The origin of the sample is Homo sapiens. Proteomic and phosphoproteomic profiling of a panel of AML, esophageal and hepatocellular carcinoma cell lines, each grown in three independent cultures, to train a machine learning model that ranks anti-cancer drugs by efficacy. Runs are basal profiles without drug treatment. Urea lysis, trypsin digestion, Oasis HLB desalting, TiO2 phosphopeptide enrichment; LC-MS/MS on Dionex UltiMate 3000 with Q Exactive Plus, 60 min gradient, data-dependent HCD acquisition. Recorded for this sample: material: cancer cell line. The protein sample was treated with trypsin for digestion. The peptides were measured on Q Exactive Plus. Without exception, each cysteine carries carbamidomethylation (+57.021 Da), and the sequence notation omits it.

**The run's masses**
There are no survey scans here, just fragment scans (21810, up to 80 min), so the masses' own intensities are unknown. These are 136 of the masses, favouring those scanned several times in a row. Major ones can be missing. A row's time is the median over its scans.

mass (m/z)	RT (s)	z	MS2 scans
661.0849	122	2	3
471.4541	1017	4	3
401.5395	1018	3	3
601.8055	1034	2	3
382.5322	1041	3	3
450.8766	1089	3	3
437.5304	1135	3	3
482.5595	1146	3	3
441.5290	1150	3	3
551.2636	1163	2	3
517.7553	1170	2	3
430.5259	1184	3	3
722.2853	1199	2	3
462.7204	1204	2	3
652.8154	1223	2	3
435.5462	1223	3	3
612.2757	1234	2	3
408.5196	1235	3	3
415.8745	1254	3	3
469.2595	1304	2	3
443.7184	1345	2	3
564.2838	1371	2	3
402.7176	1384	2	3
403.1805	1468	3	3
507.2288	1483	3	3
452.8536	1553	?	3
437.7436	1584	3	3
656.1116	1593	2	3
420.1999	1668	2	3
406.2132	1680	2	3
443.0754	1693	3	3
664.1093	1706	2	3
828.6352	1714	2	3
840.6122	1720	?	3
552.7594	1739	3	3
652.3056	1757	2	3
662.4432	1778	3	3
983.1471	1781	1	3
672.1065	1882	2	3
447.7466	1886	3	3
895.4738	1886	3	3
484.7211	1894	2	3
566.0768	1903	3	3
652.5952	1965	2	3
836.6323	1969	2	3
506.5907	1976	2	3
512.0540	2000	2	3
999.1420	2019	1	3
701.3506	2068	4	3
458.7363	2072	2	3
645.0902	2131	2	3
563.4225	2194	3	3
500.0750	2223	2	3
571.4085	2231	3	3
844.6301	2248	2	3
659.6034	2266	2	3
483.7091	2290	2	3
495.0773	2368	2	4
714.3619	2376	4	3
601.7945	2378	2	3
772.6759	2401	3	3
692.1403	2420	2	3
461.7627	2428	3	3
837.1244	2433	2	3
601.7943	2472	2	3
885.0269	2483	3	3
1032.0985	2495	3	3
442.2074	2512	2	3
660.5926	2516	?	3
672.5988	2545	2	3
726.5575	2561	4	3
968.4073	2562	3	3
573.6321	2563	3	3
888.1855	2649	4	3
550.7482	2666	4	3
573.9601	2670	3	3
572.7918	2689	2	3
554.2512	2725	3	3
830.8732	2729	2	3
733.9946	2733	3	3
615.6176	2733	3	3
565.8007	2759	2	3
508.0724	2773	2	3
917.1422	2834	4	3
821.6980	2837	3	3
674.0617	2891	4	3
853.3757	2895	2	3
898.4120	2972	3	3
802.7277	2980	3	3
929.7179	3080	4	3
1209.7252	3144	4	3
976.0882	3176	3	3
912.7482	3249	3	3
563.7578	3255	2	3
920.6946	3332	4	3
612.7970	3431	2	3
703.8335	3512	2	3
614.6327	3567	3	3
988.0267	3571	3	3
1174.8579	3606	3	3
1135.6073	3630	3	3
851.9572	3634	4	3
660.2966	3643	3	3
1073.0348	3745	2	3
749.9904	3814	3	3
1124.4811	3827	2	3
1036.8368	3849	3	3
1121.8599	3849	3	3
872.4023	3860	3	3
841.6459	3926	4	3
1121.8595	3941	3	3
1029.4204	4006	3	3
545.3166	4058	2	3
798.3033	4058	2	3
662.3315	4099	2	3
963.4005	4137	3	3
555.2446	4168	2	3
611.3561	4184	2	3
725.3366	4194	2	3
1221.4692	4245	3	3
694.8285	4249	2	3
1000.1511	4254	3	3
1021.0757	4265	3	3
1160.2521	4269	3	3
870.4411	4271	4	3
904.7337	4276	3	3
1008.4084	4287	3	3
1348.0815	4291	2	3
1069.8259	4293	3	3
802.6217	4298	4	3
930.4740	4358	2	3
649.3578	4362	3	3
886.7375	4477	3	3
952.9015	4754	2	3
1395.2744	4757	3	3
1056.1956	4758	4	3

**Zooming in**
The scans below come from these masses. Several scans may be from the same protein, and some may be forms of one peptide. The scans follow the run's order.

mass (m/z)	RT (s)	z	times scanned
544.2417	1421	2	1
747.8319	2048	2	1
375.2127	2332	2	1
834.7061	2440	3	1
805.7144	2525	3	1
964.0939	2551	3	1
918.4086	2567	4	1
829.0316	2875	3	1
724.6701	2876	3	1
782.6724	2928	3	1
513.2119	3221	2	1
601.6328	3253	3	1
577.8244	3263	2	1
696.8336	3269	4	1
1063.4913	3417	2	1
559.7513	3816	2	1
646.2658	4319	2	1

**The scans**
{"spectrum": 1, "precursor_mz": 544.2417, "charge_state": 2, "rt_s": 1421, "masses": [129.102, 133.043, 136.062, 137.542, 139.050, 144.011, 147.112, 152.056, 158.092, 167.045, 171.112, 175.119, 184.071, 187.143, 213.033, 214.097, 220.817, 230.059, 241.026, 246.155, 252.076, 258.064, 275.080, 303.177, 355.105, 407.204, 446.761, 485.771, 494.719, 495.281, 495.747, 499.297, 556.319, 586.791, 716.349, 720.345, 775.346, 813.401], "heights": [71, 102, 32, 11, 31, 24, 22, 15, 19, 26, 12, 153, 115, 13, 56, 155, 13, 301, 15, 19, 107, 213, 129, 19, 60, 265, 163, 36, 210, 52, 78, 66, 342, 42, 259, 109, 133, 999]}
Hits:
- CNPCGPVQR - 0.99
From: Heterogeneous nuclear ribonucleoprotein L (HNRNPL, P14866)
Annotation: {"175.12": "y1 +R", "303.18": "y2 +Q", "499.30": "y4 +PV", "556.32": "y5 +G", "716.35": "y6 +C", "813.40": "y7 +P", "407.20": "y7^2", "275.08": "b2 +CN", "158.09": "y1-NH3", "355.11": "b3-NH3", "133.04": "a1"}

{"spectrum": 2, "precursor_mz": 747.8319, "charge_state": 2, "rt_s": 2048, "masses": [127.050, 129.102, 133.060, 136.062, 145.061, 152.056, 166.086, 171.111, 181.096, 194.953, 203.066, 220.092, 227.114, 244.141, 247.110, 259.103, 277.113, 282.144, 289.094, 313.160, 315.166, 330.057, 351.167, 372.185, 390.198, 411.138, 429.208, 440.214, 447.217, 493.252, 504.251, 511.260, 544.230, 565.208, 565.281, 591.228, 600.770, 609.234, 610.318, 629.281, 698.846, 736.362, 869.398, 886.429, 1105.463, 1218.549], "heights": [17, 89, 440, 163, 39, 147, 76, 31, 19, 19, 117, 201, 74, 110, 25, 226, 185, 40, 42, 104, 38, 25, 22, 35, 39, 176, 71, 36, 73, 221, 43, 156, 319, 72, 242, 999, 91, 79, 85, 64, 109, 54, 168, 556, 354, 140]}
Hits:
- SRS[Phospho]PTPPSSAGLGSN - 0.98
From: Calcium homeostasis endoplasmic reticulum protein (CHERP, Q8IWX8)
Annotation: {"133.06": "y1 +N", "220.09": "y2 +S", "277.11": "y3 +G", "390.20": "y4 +L", "447.22": "y5 +G", "886.43": "y10", "244.14": "b2 +SR", "411.14": "b3 +S[Phospho]", "609.23": "b5 +PT", "1105.46": "b11", "1218.55": "b12 +L", "203.07": "y2-NH3", "259.10": "y3-H2O", "372.19": "y4-H2O", "429.21": "y5-H2O", "869.40": "y10-NH3", "227.11": "b2-NH3", "313.16": "b3-H3PO4", "511.26": "b5-H3PO4", "591.23": "b5-H2O", "440.21": "b9-H3PO4^2", "504.25": "b11-H3PO4^2", "544.23": "b11-H2O^2", "600.77": "b12-H2O^2", "629.28": "b13-H2O^2", "698.85": "p-H3PO4^2", "127.05": "int GS-H2O", "145.06": "int GS", "171.11": "int GL", "282.14": "int PPS", "315.17": "int GLGS"}

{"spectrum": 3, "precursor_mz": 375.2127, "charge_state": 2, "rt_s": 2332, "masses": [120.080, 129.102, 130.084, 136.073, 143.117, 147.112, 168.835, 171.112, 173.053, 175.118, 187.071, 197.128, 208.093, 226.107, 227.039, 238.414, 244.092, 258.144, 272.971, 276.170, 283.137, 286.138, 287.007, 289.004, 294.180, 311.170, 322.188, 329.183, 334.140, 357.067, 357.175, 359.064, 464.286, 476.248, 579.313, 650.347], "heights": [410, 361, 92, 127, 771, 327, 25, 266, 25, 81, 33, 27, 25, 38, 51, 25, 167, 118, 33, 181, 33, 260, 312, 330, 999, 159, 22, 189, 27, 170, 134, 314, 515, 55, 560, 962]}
Hits:
- VADGIFK - 0.98
From: Small ribosomal subunit protein uS3 (RPS3, P23396)
Annotation: {"147.11": "y1 +K", "294.18": "y2 +F", "464.29": "y4 +GI", "579.31": "y5 +D", "650.35": "y6 +A", "171.11": "b2 +VA", "286.14": "b3 +D", "129.10": "y1-H2O", "130.08": "y1-NH3", "276.17": "y2-H2O", "143.12": "a2", "258.14": "a3", "173.05": "int DG", "187.07": "int AD", "244.09": "int ADG", "357.18": "int ADGI", "120.08": "F immonium"}

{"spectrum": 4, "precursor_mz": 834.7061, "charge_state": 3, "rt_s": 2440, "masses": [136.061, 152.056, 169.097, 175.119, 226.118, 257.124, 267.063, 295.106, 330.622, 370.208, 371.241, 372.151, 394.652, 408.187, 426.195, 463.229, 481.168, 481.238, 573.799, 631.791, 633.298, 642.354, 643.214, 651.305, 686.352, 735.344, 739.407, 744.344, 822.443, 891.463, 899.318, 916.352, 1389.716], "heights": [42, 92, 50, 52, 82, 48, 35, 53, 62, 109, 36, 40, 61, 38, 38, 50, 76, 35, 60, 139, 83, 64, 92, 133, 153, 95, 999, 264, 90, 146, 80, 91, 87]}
Hits:
- QENCGAQQVPAGPGTST[Phospho]PPSSPVR - 0.75
- QENCGAQQVPAGPGTS[Phospho]TPPSSPVR - 0.10
- QENCGAQQVPAGPGT[Phospho]STPPSSPVR - 0.05
From: tRNA-dihydrouridine(47) synthase [NAD(P)(+)]-like (DUS3L, Q96G46)
Annotation (first sequence): {"175.12": "y1 +R", "371.24": "y3 +PV", "642.35": "y6 +PSS", "739.41": "y7 +P", "370.21": "y7^2", "631.79": "y12^2", "744.34": "y15^2 +PAG", "372.15": "b3 +QEN", "916.35": "b8", "822.44": "y8-H3PO4", "1389.72": "y15-H3PO4", "735.34": "y15-H2O^2", "643.21": "b6-NH3", "169.10": "int PA", "226.12": "int PAG", "257.12": "int QQ", "481.24": "int PAGPGT"}

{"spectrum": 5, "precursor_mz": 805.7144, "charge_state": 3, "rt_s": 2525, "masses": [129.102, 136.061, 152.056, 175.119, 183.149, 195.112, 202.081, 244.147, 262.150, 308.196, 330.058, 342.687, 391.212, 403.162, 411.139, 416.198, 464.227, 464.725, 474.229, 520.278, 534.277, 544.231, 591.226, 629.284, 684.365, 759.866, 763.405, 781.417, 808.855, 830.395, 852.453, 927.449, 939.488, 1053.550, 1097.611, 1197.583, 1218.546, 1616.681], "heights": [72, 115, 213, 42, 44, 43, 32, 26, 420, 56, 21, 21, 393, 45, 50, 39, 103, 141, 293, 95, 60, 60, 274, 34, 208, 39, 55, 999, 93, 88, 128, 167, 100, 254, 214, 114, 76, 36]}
Against scan 2, this peptide measures about 920.47 Da heavier. Shared peaks include that scan's b3 and b12. Moved by the same mass: scan 2's y3 to 1197.58 (y12 here).
Hits:
- SRS[Phospho]PTPPSSAGLGSNSAPPIPDSR - 0.70
- S[Phospho]RSPTPPSSAGLGSNSAPPIPDSR - 0.15
From: Calcium homeostasis endoplasmic reticulum protein (CHERP, Q8IWX8)
Annotation (first sequence): {"175.12": "y1 +R", "262.15": "y2 +S", "474.23": "y4 +PD", "684.37": "y6 +PI", "342.69": "y6^2", "781.42": "y7 +P", "391.21": "y7^2", "852.45": "y8 +A", "939.49": "y9 +S", "1197.58": "y12 +GSN", "411.14": "b3 +SRS[Phospho]", "1218.55": "b12", "763.41": "y7-H2O", "591.23": "b5-H2O", "544.23": "b11-H2O^2", "629.28": "b13-H2O^2", "808.86": "b17-H2O^2", "195.11": "int PP", "202.08": "int SN", "308.20": "int PPI", "520.28": "int PPIPD"}

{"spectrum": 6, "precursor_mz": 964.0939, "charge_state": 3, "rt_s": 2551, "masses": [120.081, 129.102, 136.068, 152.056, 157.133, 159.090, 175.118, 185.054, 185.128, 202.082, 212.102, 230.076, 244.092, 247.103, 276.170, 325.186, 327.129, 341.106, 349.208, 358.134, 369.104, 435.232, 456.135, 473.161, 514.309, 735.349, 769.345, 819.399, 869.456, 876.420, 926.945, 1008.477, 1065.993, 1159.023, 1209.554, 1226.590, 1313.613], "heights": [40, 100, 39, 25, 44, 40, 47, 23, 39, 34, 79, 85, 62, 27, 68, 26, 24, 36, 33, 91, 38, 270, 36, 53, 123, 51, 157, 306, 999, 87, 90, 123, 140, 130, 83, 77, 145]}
Hits:
- NDQDTWDYTNPNLSGQGDPGSNPNKR - 0.99
From: Heterogeneous nuclear ribonucleoprotein L (HNRNPL, P14866)
Annotation: {"175.12": "y1 +R", "514.31": "y4 +PNK", "869.46": "y8", "435.23": "y8^2", "1226.59": "y12", "1313.61": "y13 +S", "819.40": "y16^2 +PNL", "876.42": "y17^2 +N", "926.95": "y18^2 +T", "1008.48": "y19^2 +Y", "1065.99": "y20^2 +D", "1159.02": "y21^2 +W", "1209.55": "y22^2 +T", "230.08": "b2 +ND", "358.13": "b3 +Q", "473.16": "b4 +D", "341.11": "b3-NH3", "456.14": "b4-NH3", "202.08": "a2", "212.10": "int NP", "244.09": "int DQ", "325.19": "int PNL", "327.13": "int GDPG", "159.09": "W immonium"}

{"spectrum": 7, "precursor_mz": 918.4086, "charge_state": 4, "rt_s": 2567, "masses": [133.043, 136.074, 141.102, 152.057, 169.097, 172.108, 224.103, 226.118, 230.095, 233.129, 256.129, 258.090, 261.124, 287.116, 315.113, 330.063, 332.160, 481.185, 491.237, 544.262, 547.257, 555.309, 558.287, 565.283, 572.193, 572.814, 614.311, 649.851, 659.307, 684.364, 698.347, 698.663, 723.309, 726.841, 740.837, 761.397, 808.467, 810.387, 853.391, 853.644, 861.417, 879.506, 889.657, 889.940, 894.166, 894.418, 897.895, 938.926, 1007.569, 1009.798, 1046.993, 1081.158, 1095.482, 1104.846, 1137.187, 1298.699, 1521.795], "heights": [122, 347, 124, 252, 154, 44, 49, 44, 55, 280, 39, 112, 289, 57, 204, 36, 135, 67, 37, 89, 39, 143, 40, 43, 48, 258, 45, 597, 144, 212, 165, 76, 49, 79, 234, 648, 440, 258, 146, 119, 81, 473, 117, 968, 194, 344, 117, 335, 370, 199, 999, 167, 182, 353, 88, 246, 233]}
Hits:
- YPASQASRPQSFCPGCPCPGS[Phospho]PGHQAPRPGPSVV - 0.90
From: Transmembrane channel-like protein 8 (TMC8, Q8IU68)
Annotation: {"555.31": "y6", "808.47": "y8 +PR", "879.51": "y9 +A", "1007.57": "y10 +Q", "572.81": "y11^2 +H", "1298.70": "y13 +PG", "649.85": "y13^2", "810.39": "y16^2 +PGS[Phospho]", "938.93": "y18^2 +PC", "261.12": "b2 +YP", "332.16": "b3 +A", "547.26": "b5 +SQ", "861.42": "b8 +ASR", "740.84": "b13^2", "897.90": "b16^2 +PGC", "684.36": "y14-H3PO4^2", "1521.80": "y16-H3PO4", "761.40": "y16-H3PO4^2", "889.94": "y18-H3PO4^2", "1046.99": "y21-H3PO4^2", "233.13": "a2", "141.10": "int PA-CO", "169.10": "int PA", "226.12": "int PQ", "230.10": "int CP-CO", "256.13": "int PAS", "258.09": "int CP", "315.11": "int CPG", "491.24": "int PGHQA", "572.19": "int PGCPC", "133.04": "C(cam) immonium", "136.07": "Y immonium"}

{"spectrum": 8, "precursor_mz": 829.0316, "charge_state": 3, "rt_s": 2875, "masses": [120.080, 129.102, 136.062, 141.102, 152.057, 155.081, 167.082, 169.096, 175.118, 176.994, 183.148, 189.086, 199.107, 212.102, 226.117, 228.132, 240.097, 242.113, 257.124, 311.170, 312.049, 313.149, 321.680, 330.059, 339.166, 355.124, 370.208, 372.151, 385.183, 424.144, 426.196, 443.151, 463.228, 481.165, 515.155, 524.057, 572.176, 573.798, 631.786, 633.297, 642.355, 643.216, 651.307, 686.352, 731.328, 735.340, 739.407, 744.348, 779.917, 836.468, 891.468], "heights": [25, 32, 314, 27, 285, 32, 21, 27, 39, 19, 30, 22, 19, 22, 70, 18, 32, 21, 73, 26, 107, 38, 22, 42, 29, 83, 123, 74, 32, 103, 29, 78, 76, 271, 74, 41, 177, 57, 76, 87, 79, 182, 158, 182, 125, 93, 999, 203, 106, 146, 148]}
Hits:
- [Gln->pyro-Glu]-QENCGAQQVPAGPGTST[Phospho]PPSSPVR - 0.30
- [Gln->pyro-Glu]-QENCGAQQVPAGPGTS[Phospho]TPPSSPVR - 0.30
- [Gln->pyro-Glu]-QENCGAQQVPAGPGT[Phospho]STPPSSPVR - 0.30
From: tRNA-dihydrouridine(47) synthase [NAD(P)(+)]-like (DUS3L, Q96G46)
Annotation (first sequence): {"175.12": "y1 +R", "642.36": "y6", "321.68": "y6^2", "739.41": "y7 +P", "370.21": "y7^2", "631.79": "y12^2", "744.35": "y15^2 +PAG", "355.12": "b3 +[Gln->pyro-Glu]-QEN", "515.16": "b4 +C", "572.18": "b5 +G", "643.22": "b6 +A", "735.34": "y15-H2O^2", "141.10": "int PA-CO", "155.08": "int GP", "169.10": "int PA", "189.09": "int TS", "212.10": "int GPG", "226.12": "int PAG", "228.13": "int QV", "257.12": "int QQ", "313.15": "int GPGT", "385.18": "int GAQQ"}

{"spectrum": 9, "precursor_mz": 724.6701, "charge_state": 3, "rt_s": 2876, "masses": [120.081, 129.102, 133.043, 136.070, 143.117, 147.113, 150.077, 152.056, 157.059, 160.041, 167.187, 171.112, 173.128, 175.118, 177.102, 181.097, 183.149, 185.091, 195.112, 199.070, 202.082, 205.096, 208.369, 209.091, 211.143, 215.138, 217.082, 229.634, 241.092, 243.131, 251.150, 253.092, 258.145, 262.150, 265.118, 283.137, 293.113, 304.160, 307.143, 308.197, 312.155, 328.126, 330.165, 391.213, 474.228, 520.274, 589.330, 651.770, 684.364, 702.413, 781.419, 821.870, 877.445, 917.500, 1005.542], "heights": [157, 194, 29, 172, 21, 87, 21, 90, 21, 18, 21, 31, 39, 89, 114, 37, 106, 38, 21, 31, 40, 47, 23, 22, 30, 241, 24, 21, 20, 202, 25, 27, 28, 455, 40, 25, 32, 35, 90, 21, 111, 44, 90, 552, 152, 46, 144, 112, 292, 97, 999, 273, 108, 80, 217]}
Hits:
- SPT[Phospho]PPSSAGLGSNSAPPIPDSR - 0.25
- SPTPPSSAGLGSNS[Phospho]APPIPDSR - 0.20
- SPTPPSSAGLGS[Phospho]NSAPPIPDSR - 0.10
- SPTPPSS[Phospho]AGLGSNSAPPIPDSR - 0.10
From: Calcium homeostasis endoplasmic reticulum protein (CHERP, Q8IWX8), if the peptide is right
Annotation (first sequence): {"175.12": "y1 +R", "262.15": "y2 +S", "474.23": "y4 +PD", "684.36": "y6 +PI", "781.42": "y7 +P", "391.21": "y7^2", "185.09": "b2 +SP", "877.45": "b10-H3PO4", "143.12": "int GL-CO", "171.11": "int GL", "183.15": "int PI-CO", "195.11": "int PP", "202.08": "int SN", "211.14": "int PI", "258.15": "int LGS", "308.20": "int PPI", "520.27": "int PPIPD"}

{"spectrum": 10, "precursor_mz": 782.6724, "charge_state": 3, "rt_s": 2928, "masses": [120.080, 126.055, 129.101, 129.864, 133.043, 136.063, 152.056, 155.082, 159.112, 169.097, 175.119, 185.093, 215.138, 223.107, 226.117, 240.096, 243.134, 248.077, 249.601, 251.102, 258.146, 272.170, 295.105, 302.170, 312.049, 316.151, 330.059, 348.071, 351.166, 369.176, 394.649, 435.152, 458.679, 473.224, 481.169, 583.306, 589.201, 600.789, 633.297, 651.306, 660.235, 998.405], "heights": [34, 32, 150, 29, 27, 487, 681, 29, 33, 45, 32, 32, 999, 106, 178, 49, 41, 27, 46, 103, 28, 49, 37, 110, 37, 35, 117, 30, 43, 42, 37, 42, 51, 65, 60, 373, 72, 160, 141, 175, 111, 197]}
Hits:
- QENCGAQQVPAGPGTST[Phospho]PPSSPV - 0.35
- QENCGAQQVPAGPGTS[Phospho]TPPSSPV - 0.15
- QENCGAQQVPAGPGT[Phospho]STPPSSPV - 0.05
From: tRNA-dihydrouridine(47) synthase [NAD(P)(+)]-like (DUS3L, Q96G46), if the peptide is right
Annotation (first sequence): {"215.14": "y2 +PV", "302.17": "y3 +S", "583.31": "y6 +PPS", "589.20": "b5", "660.24": "b6 +A", "240.10": "b2-H2O", "998.41": "b9-NH3", "226.12": "int PAG", "369.18": "int PPSS", "133.04": "C(cam) immonium"}

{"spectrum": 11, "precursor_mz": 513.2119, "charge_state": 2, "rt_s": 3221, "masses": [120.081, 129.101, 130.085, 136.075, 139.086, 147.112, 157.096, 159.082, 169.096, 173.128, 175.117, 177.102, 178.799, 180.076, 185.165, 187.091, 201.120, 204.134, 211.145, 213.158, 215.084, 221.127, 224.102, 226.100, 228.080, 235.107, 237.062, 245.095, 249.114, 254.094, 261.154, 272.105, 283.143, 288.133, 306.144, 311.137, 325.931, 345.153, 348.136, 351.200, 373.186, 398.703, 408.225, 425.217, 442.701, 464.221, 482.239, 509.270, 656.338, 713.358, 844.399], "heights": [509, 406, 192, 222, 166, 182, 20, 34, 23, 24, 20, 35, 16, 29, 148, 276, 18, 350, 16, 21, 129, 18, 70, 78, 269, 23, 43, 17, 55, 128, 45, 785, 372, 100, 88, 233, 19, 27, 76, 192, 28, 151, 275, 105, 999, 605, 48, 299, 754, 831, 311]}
Hits:
- T[Phospho]MGFTGFGK - 0.99
From: WD repeat-containing protein 70 (WDR70, Q9NW82)
Annotation: {"147.11": "y1 +K", "204.13": "y2 +G", "351.20": "y3 +F", "408.23": "y4 +G", "509.27": "y5 +T", "656.34": "y6 +F", "713.36": "y7 +G", "844.40": "y8 +M", "129.10": "y1-H2O", "130.09": "y1-NH3", "215.08": "b2-H3PO4", "272.11": "b3-H3PO4", "464.22": "p-H3PO4^2", "288.13": "int GFT-H2O", "306.14": "int GFT", "120.08": "F immonium"}

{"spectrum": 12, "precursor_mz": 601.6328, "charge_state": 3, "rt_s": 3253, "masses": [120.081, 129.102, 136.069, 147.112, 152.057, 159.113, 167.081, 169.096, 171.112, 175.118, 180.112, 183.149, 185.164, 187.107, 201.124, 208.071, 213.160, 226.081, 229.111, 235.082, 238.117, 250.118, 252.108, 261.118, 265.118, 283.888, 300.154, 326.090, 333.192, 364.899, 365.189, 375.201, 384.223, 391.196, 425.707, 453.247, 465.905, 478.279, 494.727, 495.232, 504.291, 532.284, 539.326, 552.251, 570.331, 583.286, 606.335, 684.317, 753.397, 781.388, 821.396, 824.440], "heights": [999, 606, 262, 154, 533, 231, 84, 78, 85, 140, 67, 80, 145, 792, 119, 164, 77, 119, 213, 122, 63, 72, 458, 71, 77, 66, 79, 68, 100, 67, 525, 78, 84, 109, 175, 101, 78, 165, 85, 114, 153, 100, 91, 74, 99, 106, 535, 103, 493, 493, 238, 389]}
Hits:
- NHLLQFALES[Phospho]PAKSPA - 0.95
- NHLLQFALESPAKS[Phospho]PA - 0.05
From: E3 ubiquitin-protein ligase RAD18 (RAD18, Q9NS91)
Annotation (first sequence): {"187.11": "y2 +PA", "570.33": "y6", "252.11": "b2 +NH", "365.19": "b3 +L", "478.28": "b4 +L", "606.34": "b5 +Q", "753.40": "b6 +F", "824.44": "b7 +A", "169.10": "y2-H2O", "384.22": "y4-H2O", "235.08": "b2-NH3", "120.08": "F immonium"}

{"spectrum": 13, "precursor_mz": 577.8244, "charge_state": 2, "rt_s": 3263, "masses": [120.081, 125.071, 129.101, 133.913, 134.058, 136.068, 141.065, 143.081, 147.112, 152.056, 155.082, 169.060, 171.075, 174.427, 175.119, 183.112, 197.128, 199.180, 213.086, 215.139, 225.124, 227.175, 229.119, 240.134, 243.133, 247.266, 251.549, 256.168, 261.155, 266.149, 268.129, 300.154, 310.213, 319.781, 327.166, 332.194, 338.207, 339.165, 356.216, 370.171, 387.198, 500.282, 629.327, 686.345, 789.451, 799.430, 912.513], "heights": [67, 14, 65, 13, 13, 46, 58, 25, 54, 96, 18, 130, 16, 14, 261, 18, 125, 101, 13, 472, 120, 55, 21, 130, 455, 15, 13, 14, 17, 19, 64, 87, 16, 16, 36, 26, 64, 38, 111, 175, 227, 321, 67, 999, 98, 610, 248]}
Hits:
- ELLLGEIPDR - 0.99
From: 26S proteasome non-ATPase regulatory subunit 3 (PSMD3, O43242)
Annotation: {"175.12": "y1 +R", "387.20": "y3 +PD", "500.28": "y4 +I", "629.33": "y5 +E", "686.35": "y6 +G", "799.43": "y7 +L", "912.51": "y8 +L", "243.13": "b2 +EL", "356.22": "b3 +L", "370.17": "y3-NH3", "225.12": "b2-H2O", "338.21": "b3-H2O", "215.14": "a2", "199.18": "int LL-CO", "213.09": "int PD", "227.18": "int LL", "300.15": "int LGE"}

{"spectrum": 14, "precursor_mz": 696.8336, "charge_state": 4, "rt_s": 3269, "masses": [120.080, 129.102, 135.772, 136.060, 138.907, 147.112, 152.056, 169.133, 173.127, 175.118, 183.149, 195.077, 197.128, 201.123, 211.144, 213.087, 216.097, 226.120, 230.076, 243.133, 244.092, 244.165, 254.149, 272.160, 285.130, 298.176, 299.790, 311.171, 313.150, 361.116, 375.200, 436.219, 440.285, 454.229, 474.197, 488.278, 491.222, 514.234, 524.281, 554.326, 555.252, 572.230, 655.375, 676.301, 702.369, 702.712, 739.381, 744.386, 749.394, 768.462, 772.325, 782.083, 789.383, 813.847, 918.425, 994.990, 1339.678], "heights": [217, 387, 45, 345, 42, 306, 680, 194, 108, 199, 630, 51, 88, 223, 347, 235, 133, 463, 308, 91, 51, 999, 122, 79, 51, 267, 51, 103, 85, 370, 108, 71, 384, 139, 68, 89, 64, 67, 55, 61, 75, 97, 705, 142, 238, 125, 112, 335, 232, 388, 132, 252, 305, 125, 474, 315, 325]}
Hits:
- GSVPLSSS[Phospho]PPATHFPDETEITNPVPK - 0.45
- GS[Phospho]VPLSSSPPATHFPDETEITNPVPK - 0.15
- GSVPLS[Phospho]SSPPATHFPDETEITNPVPK - 0.10
- GSVPLSS[Phospho]SPPATHFPDETEITNPVPK - 0.10
From: DNA topoisomerase 2-alpha (TOP2A, P11388)
Annotation (first sequence): {"147.11": "y1 +K", "244.17": "y2 +P", "440.29": "y4 +PV", "554.33": "y5 +N", "655.38": "y6 +T", "768.46": "y7 +I", "1339.68": "y12", "129.10": "y1-H2O", "226.12": "b3-H2O", "298.18": "int PLS", "311.17": "int NPV", "313.15": "int TNP", "120.08": "F immonium"}

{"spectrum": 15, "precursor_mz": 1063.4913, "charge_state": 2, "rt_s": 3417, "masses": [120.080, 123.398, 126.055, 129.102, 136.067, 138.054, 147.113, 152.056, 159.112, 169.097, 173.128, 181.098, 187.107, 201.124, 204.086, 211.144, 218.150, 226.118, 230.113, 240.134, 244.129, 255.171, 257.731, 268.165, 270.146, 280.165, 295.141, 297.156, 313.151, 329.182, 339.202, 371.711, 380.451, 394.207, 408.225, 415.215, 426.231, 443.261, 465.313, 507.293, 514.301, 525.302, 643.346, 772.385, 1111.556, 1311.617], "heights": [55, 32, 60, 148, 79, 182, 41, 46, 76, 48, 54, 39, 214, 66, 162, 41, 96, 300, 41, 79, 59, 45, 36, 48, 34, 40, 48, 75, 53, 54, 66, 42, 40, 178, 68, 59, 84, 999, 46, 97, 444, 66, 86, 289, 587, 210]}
Hits:
- SVVGSLSSMS[Phospho]PLEEEAPQAK - 0.80
From: Symplekin (SYMPK, Q92797), if the peptide is right
Annotation: {"147.11": "y1 +K", "218.15": "y2 +A", "443.26": "y4 +PQ", "514.30": "y5 +A", "643.35": "y6 +E", "772.39": "y7 +E", "1111.56": "y10 +PLE", "187.11": "b2 +SV", "129.10": "y1-H2O", "201.12": "y2-NH3", "329.18": "y3-NH3", "426.23": "y4-NH3", "1311.62": "y12-H3PO4", "169.10": "b2-H2O", "268.17": "b3-H2O", "525.30": "b6-H2O", "159.11": "a2", "211.14": "int PL", "226.12": "int PQ", "244.13": "int VGS", "297.16": "int APQ"}

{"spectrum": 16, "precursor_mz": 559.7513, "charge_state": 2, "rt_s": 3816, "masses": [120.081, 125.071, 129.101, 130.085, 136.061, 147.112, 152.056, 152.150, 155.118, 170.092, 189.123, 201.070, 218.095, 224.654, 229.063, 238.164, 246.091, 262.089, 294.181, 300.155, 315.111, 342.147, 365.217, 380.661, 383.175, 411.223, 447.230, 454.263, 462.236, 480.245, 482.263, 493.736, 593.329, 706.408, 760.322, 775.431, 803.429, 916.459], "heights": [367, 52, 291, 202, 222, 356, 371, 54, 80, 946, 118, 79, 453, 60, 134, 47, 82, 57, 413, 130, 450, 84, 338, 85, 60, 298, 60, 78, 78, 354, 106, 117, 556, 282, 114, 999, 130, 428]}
Hits:
- NMS[Phospho]IIDAFK - 0.99
From: Double-strand break repair protein MRE11 (MRE11, P49959)
Annotation: {"147.11": "y1 +K", "294.18": "y2 +F", "365.22": "y3 +A", "480.25": "y4 +D", "593.33": "y5 +I", "706.41": "y6 +I", "246.09": "b2 +NM", "129.10": "y1-H2O", "130.09": "y1-NH3", "462.24": "y4-H2O", "775.43": "y7-H3PO4", "229.06": "b2-NH3", "315.11": "b3-H3PO4", "218.10": "a2", "300.16": "int IDA", "120.08": "F immonium"}

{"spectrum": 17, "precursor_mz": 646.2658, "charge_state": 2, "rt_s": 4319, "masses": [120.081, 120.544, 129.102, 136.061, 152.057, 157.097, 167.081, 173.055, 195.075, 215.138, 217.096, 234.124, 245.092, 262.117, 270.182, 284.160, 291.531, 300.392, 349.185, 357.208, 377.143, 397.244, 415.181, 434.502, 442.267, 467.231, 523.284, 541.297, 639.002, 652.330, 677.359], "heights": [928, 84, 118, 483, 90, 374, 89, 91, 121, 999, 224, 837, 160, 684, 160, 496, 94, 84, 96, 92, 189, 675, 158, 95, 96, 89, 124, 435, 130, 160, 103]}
Hits:
- NFDFEGSLS[Phospho]PV - 0.65
From: Anaphase-promoting complex subunit 1 (ANAPC1, Q9H1A4), if the peptide is right
Annotation: {"215.14": "y2 +PV", "262.12": "b2 +NF", "377.14": "b3 +D", "284.16": "y3-H3PO4", "397.24": "y4-H3PO4", "541.30": "y6-H3PO4", "245.09": "b2-NH3", "234.12": "a2", "120.08": "F immonium"}

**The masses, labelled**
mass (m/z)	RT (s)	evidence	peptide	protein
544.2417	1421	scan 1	CNPCGPVQR	HNRNPL
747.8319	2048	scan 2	SRS[Phospho]PTPPSSAGLGSN	CHERP
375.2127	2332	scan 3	VADGIFK	RPS3
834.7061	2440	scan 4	QENCGAQQVPAGPGTST[Phospho]PPSSPVR (site uncertain)	DUS3L
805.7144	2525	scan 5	SRS[Phospho]PTPPSSAGLGSNSAPPIPDSR (site uncertain)	CHERP
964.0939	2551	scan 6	NDQDTWDYTNPNLSGQGDPGSNPNKR	HNRNPL
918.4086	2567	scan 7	YPASQASRPQSFCPGCPCPGS[Phospho]PGHQAPRPGPSVV	TMC8
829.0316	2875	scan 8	[Gln->pyro-Glu]-QENCGAQQVPAGPGTST[Phospho]PPSSPVR (site uncertain)	DUS3L
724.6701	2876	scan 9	SPT[Phospho]PPSSAGLGSNSAPPIPDSR (only a guess)	CHERP, if the peptide is right
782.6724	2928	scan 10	QENCGAQQVPAGPGTST[Phospho]PPSSPV (only a guess)	DUS3L, if the peptide is right
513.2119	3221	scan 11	T[Phospho]MGFTGFGK	WDR70
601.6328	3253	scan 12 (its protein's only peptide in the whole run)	NHLLQFALES[Phospho]PAKSPA (site uncertain)	RAD18 (rests on one peptide)
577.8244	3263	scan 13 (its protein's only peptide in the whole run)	ELLLGEIPDR	PSMD3 (rests on one peptide)
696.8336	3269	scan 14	GSVPLSSS[Phospho]PPATHFPDETEITNPVPK (site uncertain)	TOP2A
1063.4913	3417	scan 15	SVVGSLSSMS[Phospho]PLEEEAPQAK (uncertain)	SYMPK, if the peptide is right
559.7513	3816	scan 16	NMS[Phospho]IIDAFK	MRE11
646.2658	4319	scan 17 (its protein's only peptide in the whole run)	NFDFEGSLS[Phospho]PV (uncertain)	ANAPC1, if the peptide is right (rests on one peptide)

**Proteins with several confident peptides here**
- Scans 1 and 6: 2 peptides of Heterogeneous nuclear ribonucleoprotein L (HNRNPL, P14866). These scans cover residues 215-223 and 278-303 of its 589 residues.
- Scans 2 and 5: 2 peptides of Calcium homeostasis endoplasmic reticulum protein (CHERP, Q8IWX8). These scans cover residues 815-838 of its 916 residues. Scan 9 may belong here too.